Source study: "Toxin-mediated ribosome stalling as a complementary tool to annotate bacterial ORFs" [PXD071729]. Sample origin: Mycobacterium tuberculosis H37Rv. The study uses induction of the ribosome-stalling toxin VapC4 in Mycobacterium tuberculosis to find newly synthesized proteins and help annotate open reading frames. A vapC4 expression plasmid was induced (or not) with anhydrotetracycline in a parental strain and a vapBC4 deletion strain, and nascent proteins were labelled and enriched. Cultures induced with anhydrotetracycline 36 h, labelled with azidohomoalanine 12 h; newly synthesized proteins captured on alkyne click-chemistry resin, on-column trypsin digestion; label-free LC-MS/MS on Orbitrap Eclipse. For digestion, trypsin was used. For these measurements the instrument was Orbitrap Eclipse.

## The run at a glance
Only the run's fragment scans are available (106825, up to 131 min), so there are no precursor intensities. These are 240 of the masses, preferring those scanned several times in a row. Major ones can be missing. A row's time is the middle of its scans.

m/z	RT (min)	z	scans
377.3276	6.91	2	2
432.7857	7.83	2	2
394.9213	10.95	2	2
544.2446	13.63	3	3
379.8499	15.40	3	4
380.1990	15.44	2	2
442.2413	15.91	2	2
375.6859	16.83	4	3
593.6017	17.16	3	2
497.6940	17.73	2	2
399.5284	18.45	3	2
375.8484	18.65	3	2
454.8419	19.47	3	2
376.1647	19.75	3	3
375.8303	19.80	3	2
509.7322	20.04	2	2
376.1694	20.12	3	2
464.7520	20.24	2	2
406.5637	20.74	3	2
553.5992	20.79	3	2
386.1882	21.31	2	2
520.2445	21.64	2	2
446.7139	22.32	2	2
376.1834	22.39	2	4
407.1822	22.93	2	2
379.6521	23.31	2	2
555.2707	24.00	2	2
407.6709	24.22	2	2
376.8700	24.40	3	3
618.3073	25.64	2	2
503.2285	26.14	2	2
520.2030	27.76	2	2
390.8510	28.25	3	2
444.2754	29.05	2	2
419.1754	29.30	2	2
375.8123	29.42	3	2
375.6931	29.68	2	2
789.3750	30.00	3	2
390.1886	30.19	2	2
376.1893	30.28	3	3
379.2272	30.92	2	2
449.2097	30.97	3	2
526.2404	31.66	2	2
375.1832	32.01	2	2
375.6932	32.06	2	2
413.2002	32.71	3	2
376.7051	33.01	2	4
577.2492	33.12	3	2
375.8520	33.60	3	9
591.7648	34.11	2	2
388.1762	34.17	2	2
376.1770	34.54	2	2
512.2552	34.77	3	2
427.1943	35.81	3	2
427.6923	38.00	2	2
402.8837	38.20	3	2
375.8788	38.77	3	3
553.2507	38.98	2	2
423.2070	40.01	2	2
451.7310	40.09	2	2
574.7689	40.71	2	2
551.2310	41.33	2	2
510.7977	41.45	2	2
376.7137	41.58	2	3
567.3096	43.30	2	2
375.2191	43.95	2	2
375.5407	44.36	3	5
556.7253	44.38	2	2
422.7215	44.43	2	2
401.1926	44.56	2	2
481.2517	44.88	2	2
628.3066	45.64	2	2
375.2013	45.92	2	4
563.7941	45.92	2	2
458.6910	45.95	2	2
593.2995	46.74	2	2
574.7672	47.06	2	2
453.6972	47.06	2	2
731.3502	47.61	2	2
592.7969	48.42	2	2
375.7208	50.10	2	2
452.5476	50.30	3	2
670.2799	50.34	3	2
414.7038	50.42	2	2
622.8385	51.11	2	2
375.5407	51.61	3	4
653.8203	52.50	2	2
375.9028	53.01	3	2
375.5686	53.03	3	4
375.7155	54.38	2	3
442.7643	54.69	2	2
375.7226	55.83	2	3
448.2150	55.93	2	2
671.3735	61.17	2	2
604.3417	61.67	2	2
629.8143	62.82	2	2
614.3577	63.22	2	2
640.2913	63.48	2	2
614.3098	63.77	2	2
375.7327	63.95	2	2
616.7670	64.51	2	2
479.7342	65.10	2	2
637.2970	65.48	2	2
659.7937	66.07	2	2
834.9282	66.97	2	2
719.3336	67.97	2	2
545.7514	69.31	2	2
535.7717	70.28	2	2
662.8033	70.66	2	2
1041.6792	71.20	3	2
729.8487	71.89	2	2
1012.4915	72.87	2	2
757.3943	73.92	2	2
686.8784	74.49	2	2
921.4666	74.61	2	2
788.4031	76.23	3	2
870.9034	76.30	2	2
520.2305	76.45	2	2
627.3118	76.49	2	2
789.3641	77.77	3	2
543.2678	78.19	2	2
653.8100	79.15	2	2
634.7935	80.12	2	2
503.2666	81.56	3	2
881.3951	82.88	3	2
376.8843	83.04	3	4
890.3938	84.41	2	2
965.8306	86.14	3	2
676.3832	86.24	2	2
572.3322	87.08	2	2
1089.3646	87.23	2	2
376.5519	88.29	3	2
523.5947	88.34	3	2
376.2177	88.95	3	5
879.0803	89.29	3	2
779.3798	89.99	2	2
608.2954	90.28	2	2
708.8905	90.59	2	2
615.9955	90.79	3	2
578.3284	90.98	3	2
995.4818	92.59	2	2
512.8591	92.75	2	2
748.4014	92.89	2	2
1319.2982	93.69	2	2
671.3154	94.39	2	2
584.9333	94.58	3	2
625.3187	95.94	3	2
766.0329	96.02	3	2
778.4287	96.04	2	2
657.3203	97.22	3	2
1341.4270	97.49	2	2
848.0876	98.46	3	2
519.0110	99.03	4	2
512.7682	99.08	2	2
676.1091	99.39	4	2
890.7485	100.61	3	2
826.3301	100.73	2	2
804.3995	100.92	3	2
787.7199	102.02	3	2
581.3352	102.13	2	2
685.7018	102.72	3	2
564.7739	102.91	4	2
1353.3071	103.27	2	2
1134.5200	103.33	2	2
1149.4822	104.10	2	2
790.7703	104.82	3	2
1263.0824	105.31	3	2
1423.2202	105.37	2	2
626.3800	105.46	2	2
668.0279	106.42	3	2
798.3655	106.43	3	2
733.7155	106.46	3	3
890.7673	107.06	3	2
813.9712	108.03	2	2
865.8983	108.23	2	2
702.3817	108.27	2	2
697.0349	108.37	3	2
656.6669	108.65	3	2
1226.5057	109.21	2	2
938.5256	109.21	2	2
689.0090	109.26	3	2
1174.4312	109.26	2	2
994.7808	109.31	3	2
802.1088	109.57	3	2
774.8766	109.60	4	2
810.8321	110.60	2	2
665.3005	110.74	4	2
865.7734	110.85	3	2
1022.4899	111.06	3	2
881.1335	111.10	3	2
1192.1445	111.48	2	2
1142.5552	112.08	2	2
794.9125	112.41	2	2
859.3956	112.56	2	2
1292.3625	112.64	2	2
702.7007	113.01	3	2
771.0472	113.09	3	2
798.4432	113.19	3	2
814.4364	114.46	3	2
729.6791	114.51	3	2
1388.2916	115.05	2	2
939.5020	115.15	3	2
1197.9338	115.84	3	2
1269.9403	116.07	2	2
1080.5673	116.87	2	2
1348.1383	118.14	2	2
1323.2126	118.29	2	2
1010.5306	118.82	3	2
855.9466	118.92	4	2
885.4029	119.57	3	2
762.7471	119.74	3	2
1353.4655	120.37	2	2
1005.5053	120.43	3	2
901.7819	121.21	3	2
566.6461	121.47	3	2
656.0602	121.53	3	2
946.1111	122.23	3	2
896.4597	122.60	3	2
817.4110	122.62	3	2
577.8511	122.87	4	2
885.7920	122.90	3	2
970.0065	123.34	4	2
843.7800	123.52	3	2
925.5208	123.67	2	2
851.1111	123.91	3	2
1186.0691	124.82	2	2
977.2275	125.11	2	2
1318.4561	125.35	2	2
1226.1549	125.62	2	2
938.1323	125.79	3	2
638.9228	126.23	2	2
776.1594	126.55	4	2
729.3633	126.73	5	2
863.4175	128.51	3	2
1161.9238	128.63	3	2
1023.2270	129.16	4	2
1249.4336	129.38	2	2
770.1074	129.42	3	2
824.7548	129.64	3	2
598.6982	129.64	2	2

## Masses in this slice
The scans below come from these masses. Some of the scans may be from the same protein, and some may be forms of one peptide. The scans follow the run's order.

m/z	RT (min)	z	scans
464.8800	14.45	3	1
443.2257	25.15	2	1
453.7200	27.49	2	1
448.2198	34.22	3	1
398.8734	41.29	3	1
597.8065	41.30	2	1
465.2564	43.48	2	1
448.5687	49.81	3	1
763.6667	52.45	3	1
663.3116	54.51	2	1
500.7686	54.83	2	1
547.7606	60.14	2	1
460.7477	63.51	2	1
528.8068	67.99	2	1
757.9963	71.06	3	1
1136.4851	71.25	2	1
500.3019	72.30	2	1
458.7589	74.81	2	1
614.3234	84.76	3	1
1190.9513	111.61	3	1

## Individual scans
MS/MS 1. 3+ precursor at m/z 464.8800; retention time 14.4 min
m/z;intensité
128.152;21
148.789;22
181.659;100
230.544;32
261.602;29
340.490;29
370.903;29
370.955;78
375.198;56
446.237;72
Annotation:
  375.198 y3 +AER
  446.237 y4 +A
Putative IDs:
#1 KKDESDDEAAER: 60%

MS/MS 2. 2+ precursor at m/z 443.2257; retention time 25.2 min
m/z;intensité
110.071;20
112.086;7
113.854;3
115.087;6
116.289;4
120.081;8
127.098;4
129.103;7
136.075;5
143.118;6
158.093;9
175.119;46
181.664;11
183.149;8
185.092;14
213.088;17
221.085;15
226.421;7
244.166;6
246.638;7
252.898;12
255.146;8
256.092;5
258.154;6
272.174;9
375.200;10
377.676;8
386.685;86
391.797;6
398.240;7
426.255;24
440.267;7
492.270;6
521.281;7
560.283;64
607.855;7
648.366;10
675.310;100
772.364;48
Annotation:
  175.119 y1 +R
  375.200 y3 +AE
  560.283 y5 +GQ
  675.310 y6 +D
  772.364 y7 +P
  386.685 y7^2
  158.093 y1-17
  377.676 y7-18^2
  183.149 a2
  185.092 PD-28 internal
  213.088 PD internal
  112.086 immonium R-17
Putative IDs:
#1 LPDGQAER: 98%

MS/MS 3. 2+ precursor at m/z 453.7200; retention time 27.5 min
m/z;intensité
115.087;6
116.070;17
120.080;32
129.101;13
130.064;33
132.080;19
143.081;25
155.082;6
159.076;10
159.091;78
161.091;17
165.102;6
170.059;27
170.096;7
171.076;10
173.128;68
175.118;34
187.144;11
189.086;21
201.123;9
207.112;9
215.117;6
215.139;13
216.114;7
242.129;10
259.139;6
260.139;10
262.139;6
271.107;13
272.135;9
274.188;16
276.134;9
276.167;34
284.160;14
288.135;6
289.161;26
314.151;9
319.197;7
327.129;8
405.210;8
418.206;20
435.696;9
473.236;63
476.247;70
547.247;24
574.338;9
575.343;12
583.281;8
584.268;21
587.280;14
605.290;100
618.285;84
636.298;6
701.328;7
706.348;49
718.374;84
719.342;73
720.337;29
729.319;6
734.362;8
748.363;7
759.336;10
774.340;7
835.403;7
Annotation:
  262.139 y2 +DK
  473.236 y4 +PN
  748.363 y6 +FQ
  835.403 y7 +S
  418.206 y7^2
  159.076 b2 +AS
  129.101 y1-18
  583.281 y5-18
  584.268 y5-17
  288.135 b3-18
  120.080 immonium F
Putative IDs:
#1 ASFQPNDK: 90%

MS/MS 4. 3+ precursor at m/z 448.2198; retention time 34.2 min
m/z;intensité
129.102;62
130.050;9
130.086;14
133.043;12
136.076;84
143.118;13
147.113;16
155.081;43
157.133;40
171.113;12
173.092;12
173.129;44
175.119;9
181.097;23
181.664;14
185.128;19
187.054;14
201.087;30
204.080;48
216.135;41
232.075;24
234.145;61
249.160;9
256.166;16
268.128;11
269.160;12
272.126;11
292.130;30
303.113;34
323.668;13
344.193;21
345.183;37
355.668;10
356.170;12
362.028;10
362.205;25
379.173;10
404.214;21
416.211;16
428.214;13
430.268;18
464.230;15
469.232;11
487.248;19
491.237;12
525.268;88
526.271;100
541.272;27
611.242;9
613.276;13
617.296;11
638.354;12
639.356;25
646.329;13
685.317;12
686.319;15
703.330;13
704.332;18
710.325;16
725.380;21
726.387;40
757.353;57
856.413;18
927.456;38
Annotation:
  147.113 y1 +K
  404.214 y4 +GAE
  541.272 y5 +H
  757.353 y7 +SE
  379.173 y7^2
  856.413 y8 +V
  927.456 y9 +A
  464.230 y9^2
  232.075 b2 +C(cam)A
  303.113 b3 +A
  129.102 y1-18
  130.086 y1-17
  133.043 a1
  204.080 a2
  256.166 AAI internal
Putative IDs:
#1 C(cam)AAIAVSEHGAEK: 99%
Another precursor seems to contribute: SKAEAESLYQSK [z=3] - b2 216.135, y2 234.145, y3 362.205, b4 416.211, b5 487.248, y4 525.268, y5 638.354, b7 703.330, y6 725.380

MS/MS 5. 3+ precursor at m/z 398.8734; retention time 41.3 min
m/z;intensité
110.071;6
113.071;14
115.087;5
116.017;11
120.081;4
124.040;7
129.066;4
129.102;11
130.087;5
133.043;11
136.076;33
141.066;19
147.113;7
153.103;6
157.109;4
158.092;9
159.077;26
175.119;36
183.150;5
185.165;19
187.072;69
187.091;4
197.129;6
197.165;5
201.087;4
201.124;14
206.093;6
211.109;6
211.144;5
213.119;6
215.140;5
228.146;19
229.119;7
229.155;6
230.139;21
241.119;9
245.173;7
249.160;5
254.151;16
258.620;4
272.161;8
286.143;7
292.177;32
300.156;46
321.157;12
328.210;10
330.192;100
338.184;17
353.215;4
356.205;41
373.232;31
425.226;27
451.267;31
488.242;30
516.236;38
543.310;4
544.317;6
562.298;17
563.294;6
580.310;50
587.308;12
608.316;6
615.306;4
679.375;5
Annotation:
  175.119 y1 +R
  338.184 y2 +Y
  451.267 y3 +L
  580.310 y4 +E
  679.375 y5 +V
  228.146 b2 +RA
  356.205 b3 +Q
  516.236 b4 +C(cam)
  258.620 b4^2
  615.306 b5 +V
  157.109 y1-18
  158.092 y1-17
  321.157 y2-17
  562.298 y4-18
  328.210 a3
  488.242 a4
  587.308 a5
  133.043 immonium C(cam)
  136.076 immonium Y
Putative IDs:
#1 RAQC(cam)VELYR: 99%

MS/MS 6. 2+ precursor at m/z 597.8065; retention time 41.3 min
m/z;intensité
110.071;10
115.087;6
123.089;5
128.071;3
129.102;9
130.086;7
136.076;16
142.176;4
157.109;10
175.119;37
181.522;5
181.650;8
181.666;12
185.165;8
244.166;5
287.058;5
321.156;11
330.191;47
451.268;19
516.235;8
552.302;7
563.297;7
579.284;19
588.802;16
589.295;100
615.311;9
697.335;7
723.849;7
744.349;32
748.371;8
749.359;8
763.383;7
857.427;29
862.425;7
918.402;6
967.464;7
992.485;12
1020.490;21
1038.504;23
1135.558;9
The same neutral mass as scan 5, at another charge and at about the same time. Recurring here: that scan's b4, b5, y1 and y3.
Annotation:
  175.119 y1 +R
  451.268 y3 +LY
  967.464 y7
  1038.504 y8 +A
  516.235 b4
  615.311 b5 +V
  744.349 b6 +E
  857.427 b7 +L
  1020.490 b8 +Y
  157.109 y1-18
  321.156 y2-17
  588.802 p-18^2
  589.295 p-17^2
  136.076 immonium Y
Putative IDs:
#1 RAQC(cam)VELYR: 99%

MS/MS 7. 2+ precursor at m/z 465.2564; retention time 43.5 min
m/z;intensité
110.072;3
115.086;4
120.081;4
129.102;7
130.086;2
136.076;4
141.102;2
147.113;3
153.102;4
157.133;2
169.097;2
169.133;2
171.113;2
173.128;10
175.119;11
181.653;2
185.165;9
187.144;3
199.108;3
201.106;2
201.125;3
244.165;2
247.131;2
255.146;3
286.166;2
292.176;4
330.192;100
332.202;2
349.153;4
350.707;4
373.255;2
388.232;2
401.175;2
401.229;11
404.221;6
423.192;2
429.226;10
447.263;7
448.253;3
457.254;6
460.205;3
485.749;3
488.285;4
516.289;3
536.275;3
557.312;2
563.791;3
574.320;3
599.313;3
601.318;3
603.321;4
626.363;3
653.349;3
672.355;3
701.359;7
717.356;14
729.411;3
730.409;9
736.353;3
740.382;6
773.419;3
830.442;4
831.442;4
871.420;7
Annotation:
  175.119 y1 +R
  373.255 y3 +VV
  488.285 y4 +D
  603.321 y5 +D
  717.356 y6 +N
  830.442 y7 +L
  185.165 a2
Putative IDs:
#1 VLNDDVVR: 90%
Another precursor seems to contribute: TPAGVVMSHQNVR [z=3] - b2 199.108, y3 388.232, y4 516.289, y5 653.349, y6 740.382, y7 871.420

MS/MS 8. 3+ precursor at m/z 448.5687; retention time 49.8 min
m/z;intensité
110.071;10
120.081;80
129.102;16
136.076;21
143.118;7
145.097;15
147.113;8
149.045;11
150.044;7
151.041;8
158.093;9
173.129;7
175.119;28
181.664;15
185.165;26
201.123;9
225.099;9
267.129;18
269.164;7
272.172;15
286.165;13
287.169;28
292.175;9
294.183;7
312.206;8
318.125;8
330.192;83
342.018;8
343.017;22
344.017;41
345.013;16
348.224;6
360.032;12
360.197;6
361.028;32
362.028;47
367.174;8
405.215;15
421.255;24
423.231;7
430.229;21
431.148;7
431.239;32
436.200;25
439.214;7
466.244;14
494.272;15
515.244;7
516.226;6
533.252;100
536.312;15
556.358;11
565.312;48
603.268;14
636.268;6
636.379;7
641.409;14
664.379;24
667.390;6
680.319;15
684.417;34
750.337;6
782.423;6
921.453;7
Annotation:
  175.119 y1 +R
  436.200 y3 +TC(cam)
  533.252 y4 +P
  267.129 y4^2
  680.319 y5 +F
  921.453 y8 +AAV
  423.231 b4
  494.272 b5 +A
  565.312 b6 +A
  664.379 b7 +V
  158.093 y1-17
  318.125 y2-17
  515.244 y4-18
  516.226 y4-17
  636.379 a7
  367.174 SHAA internal
  110.071 immonium H
  120.081 immonium F
Putative IDs:
#1 VVSHAAVFPTC(cam)R: 99%

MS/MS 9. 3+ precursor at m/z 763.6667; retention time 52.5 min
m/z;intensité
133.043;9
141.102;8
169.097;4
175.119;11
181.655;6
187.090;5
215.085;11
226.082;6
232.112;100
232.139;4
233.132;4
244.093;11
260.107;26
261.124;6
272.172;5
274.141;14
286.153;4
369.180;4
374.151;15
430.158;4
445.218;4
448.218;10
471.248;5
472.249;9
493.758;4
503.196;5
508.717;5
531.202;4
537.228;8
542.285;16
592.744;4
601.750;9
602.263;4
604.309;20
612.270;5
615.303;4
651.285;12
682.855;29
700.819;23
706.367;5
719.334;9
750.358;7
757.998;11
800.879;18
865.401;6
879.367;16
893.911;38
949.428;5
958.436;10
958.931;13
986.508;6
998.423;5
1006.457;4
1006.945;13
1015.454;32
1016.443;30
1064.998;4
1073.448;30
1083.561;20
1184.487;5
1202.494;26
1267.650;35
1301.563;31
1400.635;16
Annotation:
  175.119 y1 +R
  448.218 y4 +SAD
  604.309 y6 +GV
  719.334 y7 +D
  879.367 y8 +C(cam)
  508.717 y9^2 +H
  1073.448 y10 +G
  537.228 y10^2
  1202.494 y11 +E
  601.750 y11^2
  1301.563 y12 +V
  651.285 y12^2
  1400.635 y13 +V
  700.819 y13^2
  750.358 y14^2 +V
  800.879 y15^2 +T
  865.401 y16^2 +E
  893.911 y17^2 +G
  958.436 y18^2 +E
  1015.454 y19^2 +N
  1064.998 y20^2 +V
  260.107 b2 +C(cam)V
  374.151 b3 +N
  503.196 b4 +E
  998.423 y9-18
  1184.487 y11-18
  592.744 y11-18^2
  949.428 y18-18^2
  1006.457 y19-18^2
  1006.945 y19-17^2
  133.043 a1
  232.112 a2
  757.998 p-17^3
  226.082 NE-18 internal
  244.093 NE internal
  430.158 NEGE internal
  958.931 y18^2 iso1
Putative IDs:
#1 C(cam)VNEGETVVVEGHC(cam)DGVSADR: 99%

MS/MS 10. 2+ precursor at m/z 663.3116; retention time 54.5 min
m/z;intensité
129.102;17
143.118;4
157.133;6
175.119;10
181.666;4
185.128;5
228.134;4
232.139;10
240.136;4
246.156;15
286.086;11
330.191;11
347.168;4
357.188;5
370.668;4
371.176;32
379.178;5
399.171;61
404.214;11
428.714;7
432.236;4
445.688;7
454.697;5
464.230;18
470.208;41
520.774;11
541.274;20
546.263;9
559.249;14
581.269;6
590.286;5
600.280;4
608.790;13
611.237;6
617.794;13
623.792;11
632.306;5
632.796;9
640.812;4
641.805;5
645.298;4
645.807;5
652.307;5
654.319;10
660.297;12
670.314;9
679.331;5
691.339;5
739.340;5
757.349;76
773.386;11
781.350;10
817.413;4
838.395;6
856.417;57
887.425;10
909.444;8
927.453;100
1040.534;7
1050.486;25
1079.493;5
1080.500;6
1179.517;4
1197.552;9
Relative to scan 4, the neutral mass is about 17.03 Da lighter. Recurring here: scan 4's y4, y5, y7, y7^2, y8, y9 and y9^2. Moved by the same mass: scan 4's b3 to 286.086.
Annotation:
  404.214 y4
  541.274 y5 +H
  670.314 y6 +E
  757.349 y7 +S
  379.178 y7^2
  856.417 y8 +V
  428.714 y8^2
  927.453 y9 +A
  464.230 y9^2
  1040.534 y10 +I
  520.774 y10^2
  286.086 b3 +C(pyrocam)AA
  399.171 b4 +I
  470.208 b5 +A
  1179.517 b12
  129.102 y1-18
  652.307 y6-18
  739.340 y7-18
  370.668 y7-17^2
  909.444 y9-18
  371.176 a4
  157.133 AI-28 internal
  185.128 AI internal
Putative IDs:
#1 C(pyrocam)AAIAVSEHGAEK: 70%

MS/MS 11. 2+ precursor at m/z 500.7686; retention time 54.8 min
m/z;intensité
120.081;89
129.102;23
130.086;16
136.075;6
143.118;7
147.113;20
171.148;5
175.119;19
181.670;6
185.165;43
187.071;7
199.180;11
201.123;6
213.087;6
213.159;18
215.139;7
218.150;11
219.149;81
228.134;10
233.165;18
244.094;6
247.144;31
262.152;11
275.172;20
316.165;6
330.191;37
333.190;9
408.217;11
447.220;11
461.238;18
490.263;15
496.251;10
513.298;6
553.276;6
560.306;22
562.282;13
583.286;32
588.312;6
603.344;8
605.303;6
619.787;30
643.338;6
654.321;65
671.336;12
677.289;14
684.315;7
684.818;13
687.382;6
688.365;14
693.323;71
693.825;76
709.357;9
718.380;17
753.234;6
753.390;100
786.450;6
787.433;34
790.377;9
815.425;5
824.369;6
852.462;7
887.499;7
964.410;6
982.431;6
Annotation:
  175.119 y1 +R
  333.190 y3 +GT
  496.251 y4 +Y
  583.286 y5 +S
  654.321 y6 +A
  753.390 y7 +V
  852.462 y8 +V
  247.144 b2 +FV
  316.165 y3-17
  219.149 a2
  120.081 immonium F
  136.075 immonium Y
Putative IDs:
#1 FVVASYGTR with an M+1 precursor: 99%

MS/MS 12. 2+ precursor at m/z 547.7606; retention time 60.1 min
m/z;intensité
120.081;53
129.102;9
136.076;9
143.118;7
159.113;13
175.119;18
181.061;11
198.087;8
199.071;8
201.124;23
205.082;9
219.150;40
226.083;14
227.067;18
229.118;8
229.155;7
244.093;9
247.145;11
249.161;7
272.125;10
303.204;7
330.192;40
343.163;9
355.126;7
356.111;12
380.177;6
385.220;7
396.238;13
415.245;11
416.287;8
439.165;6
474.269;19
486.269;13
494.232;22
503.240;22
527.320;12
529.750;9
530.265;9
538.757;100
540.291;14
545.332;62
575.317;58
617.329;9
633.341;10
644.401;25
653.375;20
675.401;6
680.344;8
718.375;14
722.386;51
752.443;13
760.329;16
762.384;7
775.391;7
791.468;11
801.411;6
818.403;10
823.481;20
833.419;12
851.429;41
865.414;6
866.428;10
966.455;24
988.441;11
Annotation:
  205.082 y2 +DA
  474.269 y4 +RL
  575.317 y5 +T
  722.386 y6 +F
  851.429 y7 +E
  966.455 y8 +D
  244.093 b2 +QD
  503.240 b8^2
  833.419 y7-18
  226.083 b2-18
  227.067 b2-17
  355.126 b3-18
  356.111 b3-17
  760.329 b6-17
  380.177 b6-18^2
  988.441 b8-17
  494.232 b8-18^2
  538.757 p-18^2
  201.124 LD-28 internal
  229.118 LD internal
  385.220 RLD internal
  486.269 TRLD internal
  120.081 immonium F
Putative IDs:
#1 QDEFTRLDA: 99%

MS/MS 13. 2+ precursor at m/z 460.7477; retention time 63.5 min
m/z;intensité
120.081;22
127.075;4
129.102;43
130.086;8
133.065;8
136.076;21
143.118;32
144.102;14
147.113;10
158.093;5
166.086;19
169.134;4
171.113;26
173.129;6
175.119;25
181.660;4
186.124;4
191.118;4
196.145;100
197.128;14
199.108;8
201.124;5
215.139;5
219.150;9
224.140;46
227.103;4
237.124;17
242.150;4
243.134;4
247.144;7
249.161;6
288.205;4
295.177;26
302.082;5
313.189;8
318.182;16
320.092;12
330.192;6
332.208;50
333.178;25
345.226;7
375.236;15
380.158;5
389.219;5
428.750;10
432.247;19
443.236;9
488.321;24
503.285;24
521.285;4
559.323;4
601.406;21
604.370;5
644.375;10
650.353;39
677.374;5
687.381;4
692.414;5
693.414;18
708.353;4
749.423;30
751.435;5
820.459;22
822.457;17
Annotation:
  175.119 y1 +R
  288.205 y2 +L
  375.236 y3 +S
  488.321 y4 +I
  601.406 y5 +I
  320.092 b3 +DGM(ox)
  158.093 y1-17
  302.082 b3-18
  428.750 p-64^2
Putative IDs:
#1 DGM(ox)IISLR: 90%
Another precursor seems to contribute: VAVFAVGEK [z=2] - y1 147.113, b2 171.113, y3 333.178, y4 432.247, y5 503.285, b7 644.375, y6 650.353, y7 749.423, y8 820.459

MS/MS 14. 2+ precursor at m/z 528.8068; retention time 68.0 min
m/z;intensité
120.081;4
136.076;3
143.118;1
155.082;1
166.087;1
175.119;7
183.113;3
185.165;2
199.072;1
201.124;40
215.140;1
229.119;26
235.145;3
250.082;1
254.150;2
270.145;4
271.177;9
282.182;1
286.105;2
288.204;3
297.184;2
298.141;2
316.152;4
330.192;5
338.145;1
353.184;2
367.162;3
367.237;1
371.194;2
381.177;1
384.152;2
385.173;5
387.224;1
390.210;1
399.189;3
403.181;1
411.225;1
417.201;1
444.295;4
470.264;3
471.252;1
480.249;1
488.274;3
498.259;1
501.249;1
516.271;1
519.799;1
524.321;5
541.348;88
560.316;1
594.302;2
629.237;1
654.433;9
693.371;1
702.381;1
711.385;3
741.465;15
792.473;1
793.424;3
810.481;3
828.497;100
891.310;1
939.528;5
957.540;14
Annotation:
  175.119 y1 +R
  288.204 y2 +L
  444.295 y4 +GV
  541.348 y5 +P
  271.177 y5^2
  654.433 y6 +L
  741.465 y7 +S
  828.497 y8 +S
  957.540 y9 +E
  229.119 b2 +VE
  316.152 b3 +S
  403.181 b4 +S
  516.271 b5 +L
  524.321 y5-17
  810.481 y8-18
  939.528 y9-18
  470.264 y9-18^2
  298.141 b3-18
  385.173 b4-18
  498.259 b5-18
  201.124 a2
  488.274 a5
  519.799 p-18^2
  155.082 PG internal
  254.150 PGV internal
  367.237 LPGV internal
  417.201 ESSL internal
Putative IDs:
#1 VESSLPGVLR: 99%

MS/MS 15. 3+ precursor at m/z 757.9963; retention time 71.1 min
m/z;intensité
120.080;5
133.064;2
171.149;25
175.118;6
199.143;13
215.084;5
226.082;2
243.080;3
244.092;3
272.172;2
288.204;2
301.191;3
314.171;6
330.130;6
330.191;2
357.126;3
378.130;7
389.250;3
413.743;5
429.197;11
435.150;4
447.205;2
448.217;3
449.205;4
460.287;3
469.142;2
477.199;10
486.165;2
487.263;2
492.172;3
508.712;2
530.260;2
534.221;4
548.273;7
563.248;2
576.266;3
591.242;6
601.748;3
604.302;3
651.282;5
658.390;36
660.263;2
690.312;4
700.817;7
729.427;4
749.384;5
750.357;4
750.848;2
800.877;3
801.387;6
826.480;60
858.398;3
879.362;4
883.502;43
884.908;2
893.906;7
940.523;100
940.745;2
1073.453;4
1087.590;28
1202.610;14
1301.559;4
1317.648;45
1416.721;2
Annotation:
  175.118 y1 +R
  448.217 y4 +SAD
  604.302 y6 +GV
  879.362 y8 +C(cam)D
  508.712 y9^2 +H
  1073.453 y10 +G
  601.748 y11^2 +E
  1301.559 y12 +V
  651.282 y12^2
  700.817 y13^2 +V
  750.357 y14^2 +V
  800.877 y15^2 +T
  893.906 y17^2 +GE
  243.080 b2 +C(pyrocam)V
  357.126 b3 +N
  486.165 b4 +E
  530.260 y5-17
  884.908 y17-18^2
  469.142 b4-17
  215.084 a2
Putative IDs:
#1 C(pyrocam)VNEGETVVVEGHC(cam)DGVSADR: 40%

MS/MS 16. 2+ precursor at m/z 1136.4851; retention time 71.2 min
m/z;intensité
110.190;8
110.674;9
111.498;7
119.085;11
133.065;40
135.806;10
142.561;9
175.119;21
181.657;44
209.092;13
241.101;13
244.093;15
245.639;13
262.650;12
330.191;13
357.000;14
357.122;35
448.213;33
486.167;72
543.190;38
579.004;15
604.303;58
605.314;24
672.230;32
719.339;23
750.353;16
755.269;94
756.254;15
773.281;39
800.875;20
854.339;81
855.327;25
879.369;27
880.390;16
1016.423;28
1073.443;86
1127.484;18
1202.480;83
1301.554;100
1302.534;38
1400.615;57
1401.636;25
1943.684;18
Against scan 9, this peptide measures about 17.02 Da lighter. Recurring here: that scan's y7, y8, y10, y11, y12, y13, y14^2 and y15^2. Moved by the same mass: that scan's b3 to 357.122, b4 to 486.167.
Annotation:
  175.119 y1 +R
  448.213 y4 +SAD
  604.303 y6 +GV
  719.339 y7 +D
  879.369 y8 +C(cam)
  1016.423 y9 +H
  1073.443 y10 +G
  1202.480 y11 +E
  1301.554 y12 +V
  1400.615 y13 +V
  750.353 y14^2 +V
  800.875 y15^2 +T
  357.122 b3 +C(cam)VN(-nh3)
  486.167 b4 +E
  543.190 b5 +G
  672.230 b6 +E
  773.281 b7 +T
  755.269 b7-18
  756.254 b7-17
  854.339 b8-18
  855.327 b8-17
  1127.484 p-18^2
Putative IDs:
#1 C(cam)VN(-nh3)EGETVVVEGHC(cam)DGVSADR: 75%

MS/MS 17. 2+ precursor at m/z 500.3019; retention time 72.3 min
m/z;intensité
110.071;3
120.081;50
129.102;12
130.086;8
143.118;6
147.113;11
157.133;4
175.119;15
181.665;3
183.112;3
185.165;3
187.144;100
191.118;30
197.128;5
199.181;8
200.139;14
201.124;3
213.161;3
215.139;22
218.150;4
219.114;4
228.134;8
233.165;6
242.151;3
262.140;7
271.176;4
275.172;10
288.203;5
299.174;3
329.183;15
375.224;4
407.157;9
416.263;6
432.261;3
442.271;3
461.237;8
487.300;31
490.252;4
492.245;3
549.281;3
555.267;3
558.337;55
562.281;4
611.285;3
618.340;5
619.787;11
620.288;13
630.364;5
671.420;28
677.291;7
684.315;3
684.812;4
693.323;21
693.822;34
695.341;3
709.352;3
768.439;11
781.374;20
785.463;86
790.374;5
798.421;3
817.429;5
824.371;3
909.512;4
Annotation:
  175.119 y1 +R
  288.203 y2 +L
  416.263 y3 +Q
  487.300 y4 +A
  558.337 y5 +A
  671.420 y6 +L
  785.463 y7 +N
  215.139 b2 +TL
  329.183 b3 +N
  442.271 b4 +L
  271.176 y2-17
  768.439 y7-17
  197.128 b2-18
  187.144 a2
  200.139 LN-28 internal
  228.134 LN internal
  242.151 QL internal
  299.174 NLA internal
Putative IDs:
#1 TLNLAAQLR: 99%
Another precursor seems to contribute: IFEREDFTGEGAK [z=3] - y1 147.113, y2 218.150, y3 275.172, y5 461.237, y6 562.281, y7 709.352, b6 790.374

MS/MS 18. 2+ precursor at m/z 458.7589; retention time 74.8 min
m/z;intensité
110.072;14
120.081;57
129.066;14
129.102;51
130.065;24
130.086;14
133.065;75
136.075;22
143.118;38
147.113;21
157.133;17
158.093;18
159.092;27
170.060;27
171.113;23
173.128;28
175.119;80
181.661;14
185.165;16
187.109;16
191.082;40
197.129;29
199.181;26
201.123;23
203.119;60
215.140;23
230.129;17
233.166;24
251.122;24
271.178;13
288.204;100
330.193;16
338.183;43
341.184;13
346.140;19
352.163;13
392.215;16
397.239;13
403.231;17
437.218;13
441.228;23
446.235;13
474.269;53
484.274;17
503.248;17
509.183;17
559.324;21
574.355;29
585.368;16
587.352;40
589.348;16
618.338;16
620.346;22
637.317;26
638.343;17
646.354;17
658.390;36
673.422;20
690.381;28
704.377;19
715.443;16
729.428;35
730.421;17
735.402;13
Annotation:
  175.119 y1 +R
  288.204 y2 +L
  403.231 y3 +D
  474.269 y4 +A
  587.352 y5 +I
  158.093 y1-17
  271.178 y2-17
Putative IDs:
#1 ESLIADLR: 99%

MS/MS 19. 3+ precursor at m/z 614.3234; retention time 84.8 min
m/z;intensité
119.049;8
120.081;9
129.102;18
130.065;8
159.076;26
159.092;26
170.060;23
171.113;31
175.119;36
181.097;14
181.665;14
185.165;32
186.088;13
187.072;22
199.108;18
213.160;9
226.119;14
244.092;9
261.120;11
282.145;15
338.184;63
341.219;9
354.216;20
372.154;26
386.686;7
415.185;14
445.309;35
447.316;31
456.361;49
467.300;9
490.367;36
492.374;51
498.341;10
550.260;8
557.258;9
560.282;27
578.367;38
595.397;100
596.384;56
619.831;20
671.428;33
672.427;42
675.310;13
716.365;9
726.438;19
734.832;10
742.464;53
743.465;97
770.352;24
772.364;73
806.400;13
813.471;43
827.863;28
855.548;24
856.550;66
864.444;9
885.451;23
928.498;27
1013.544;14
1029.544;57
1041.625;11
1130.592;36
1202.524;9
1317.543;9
Compared with scan 2, this peptide measures about 955.51 Da heavier. The peaks in common include that scan's y1, y5, y6, y7 and y7^2.
Annotation:
  175.119 y1 +R
  560.282 y5
  675.310 y6 +D
  772.364 y7 +P
  386.686 y7^2
  885.451 y8 +L
  1013.544 y9 +K
  619.831 y11^2 +PQ
  864.444 y15^2
  213.160 b2 +IV
  341.219 b3 +Q
  806.400 y14-17^2
  185.165 a2
  120.081 immonium F
Putative IDs:
#1 IVQFDPQKLPDGQAER: 99%

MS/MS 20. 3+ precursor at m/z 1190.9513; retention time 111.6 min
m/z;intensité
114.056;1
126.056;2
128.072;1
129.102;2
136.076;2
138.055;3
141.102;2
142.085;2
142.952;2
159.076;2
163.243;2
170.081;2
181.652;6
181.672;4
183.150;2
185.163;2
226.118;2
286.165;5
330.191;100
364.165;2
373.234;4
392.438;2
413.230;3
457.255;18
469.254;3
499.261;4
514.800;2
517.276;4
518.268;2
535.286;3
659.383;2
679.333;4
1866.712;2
Annotation: no assignments
Putative IDs: unknown

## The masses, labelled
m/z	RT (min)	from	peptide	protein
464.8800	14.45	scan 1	KKDESDDEAAER (uncertain)	fadD25, if the peptide is right
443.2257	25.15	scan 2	LPDGQAER	fadD25
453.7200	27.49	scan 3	ASFQPNDK	fadD25
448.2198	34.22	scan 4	C(cam)AAIAVSEHGAEK	fadD25
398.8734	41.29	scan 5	RAQC(cam)VELYR	fadD25
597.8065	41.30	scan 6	RAQC(cam)VELYR	fadD25
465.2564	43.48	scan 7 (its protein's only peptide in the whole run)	VLNDDVVR	Rv0571c (rests on one peptide)
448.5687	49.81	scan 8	VVSHAAVFPTC(cam)R	Rv1524
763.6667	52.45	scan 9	C(cam)VNEGETVVVEGHC(cam)DGVSADR	SnoaL-like domain-containing protein (P96818)
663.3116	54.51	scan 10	C(pyrocam)AAIAVSEHGAEK (uncertain)	fadD25, if the peptide is right
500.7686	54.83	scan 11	FVVASYGTR with an M+1 precursor	Rv1524
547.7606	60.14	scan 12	QDEFTRLDA	fadD25
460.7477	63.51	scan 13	DGM(ox)IISLR	SnoaL-like domain-containing protein (P96818)
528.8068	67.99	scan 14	VESSLPGVLR	fadD25
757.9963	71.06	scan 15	C(pyrocam)VNEGETVVVEGHC(cam)DGVSADR (only a guess)	SnoaL-like domain-containing protein (P96818), if the peptide is right
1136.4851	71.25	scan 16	C(cam)VN(-nh3)EGETVVVEGHC(cam)DGVSADR (uncertain)	SnoaL-like domain-containing protein (P96818), if the peptide is right
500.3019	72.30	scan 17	TLNLAAQLR	fadD25
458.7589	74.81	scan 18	ESLIADLR	Rv1524
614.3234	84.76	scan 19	IVQFDPQKLPDGQAER	fadD25
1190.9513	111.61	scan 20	not assigned	-

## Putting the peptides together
- Scans 2, 3, 4, 5, 6, 12, 14, 17 and 19: 8 peptides of Putative fatty-acid--CoA ligase fadD25 (fadD25, P9WQ45). These scans cover residues 4-13, 16-23, 50-58, 353-368, 493-505 and 566-583 of its 583 residues. Scans 1 and 10 may belong here too.
- Scans 8, 11 and 18: 3 peptides of Uncharacterized glycosyltransferase Rv1524 (Rv1524, P9WN07). These scans cover residues 3-11, 302-313 and 367-374 of its 414 residues.
- Scans 9 and 13: 2 peptides of SnoaL-like domain-containing protein (Rv0141c, P96818). These scans cover residues 72-92 and 107-114 of its 136 residues. Scans 15 and 16 may belong here too.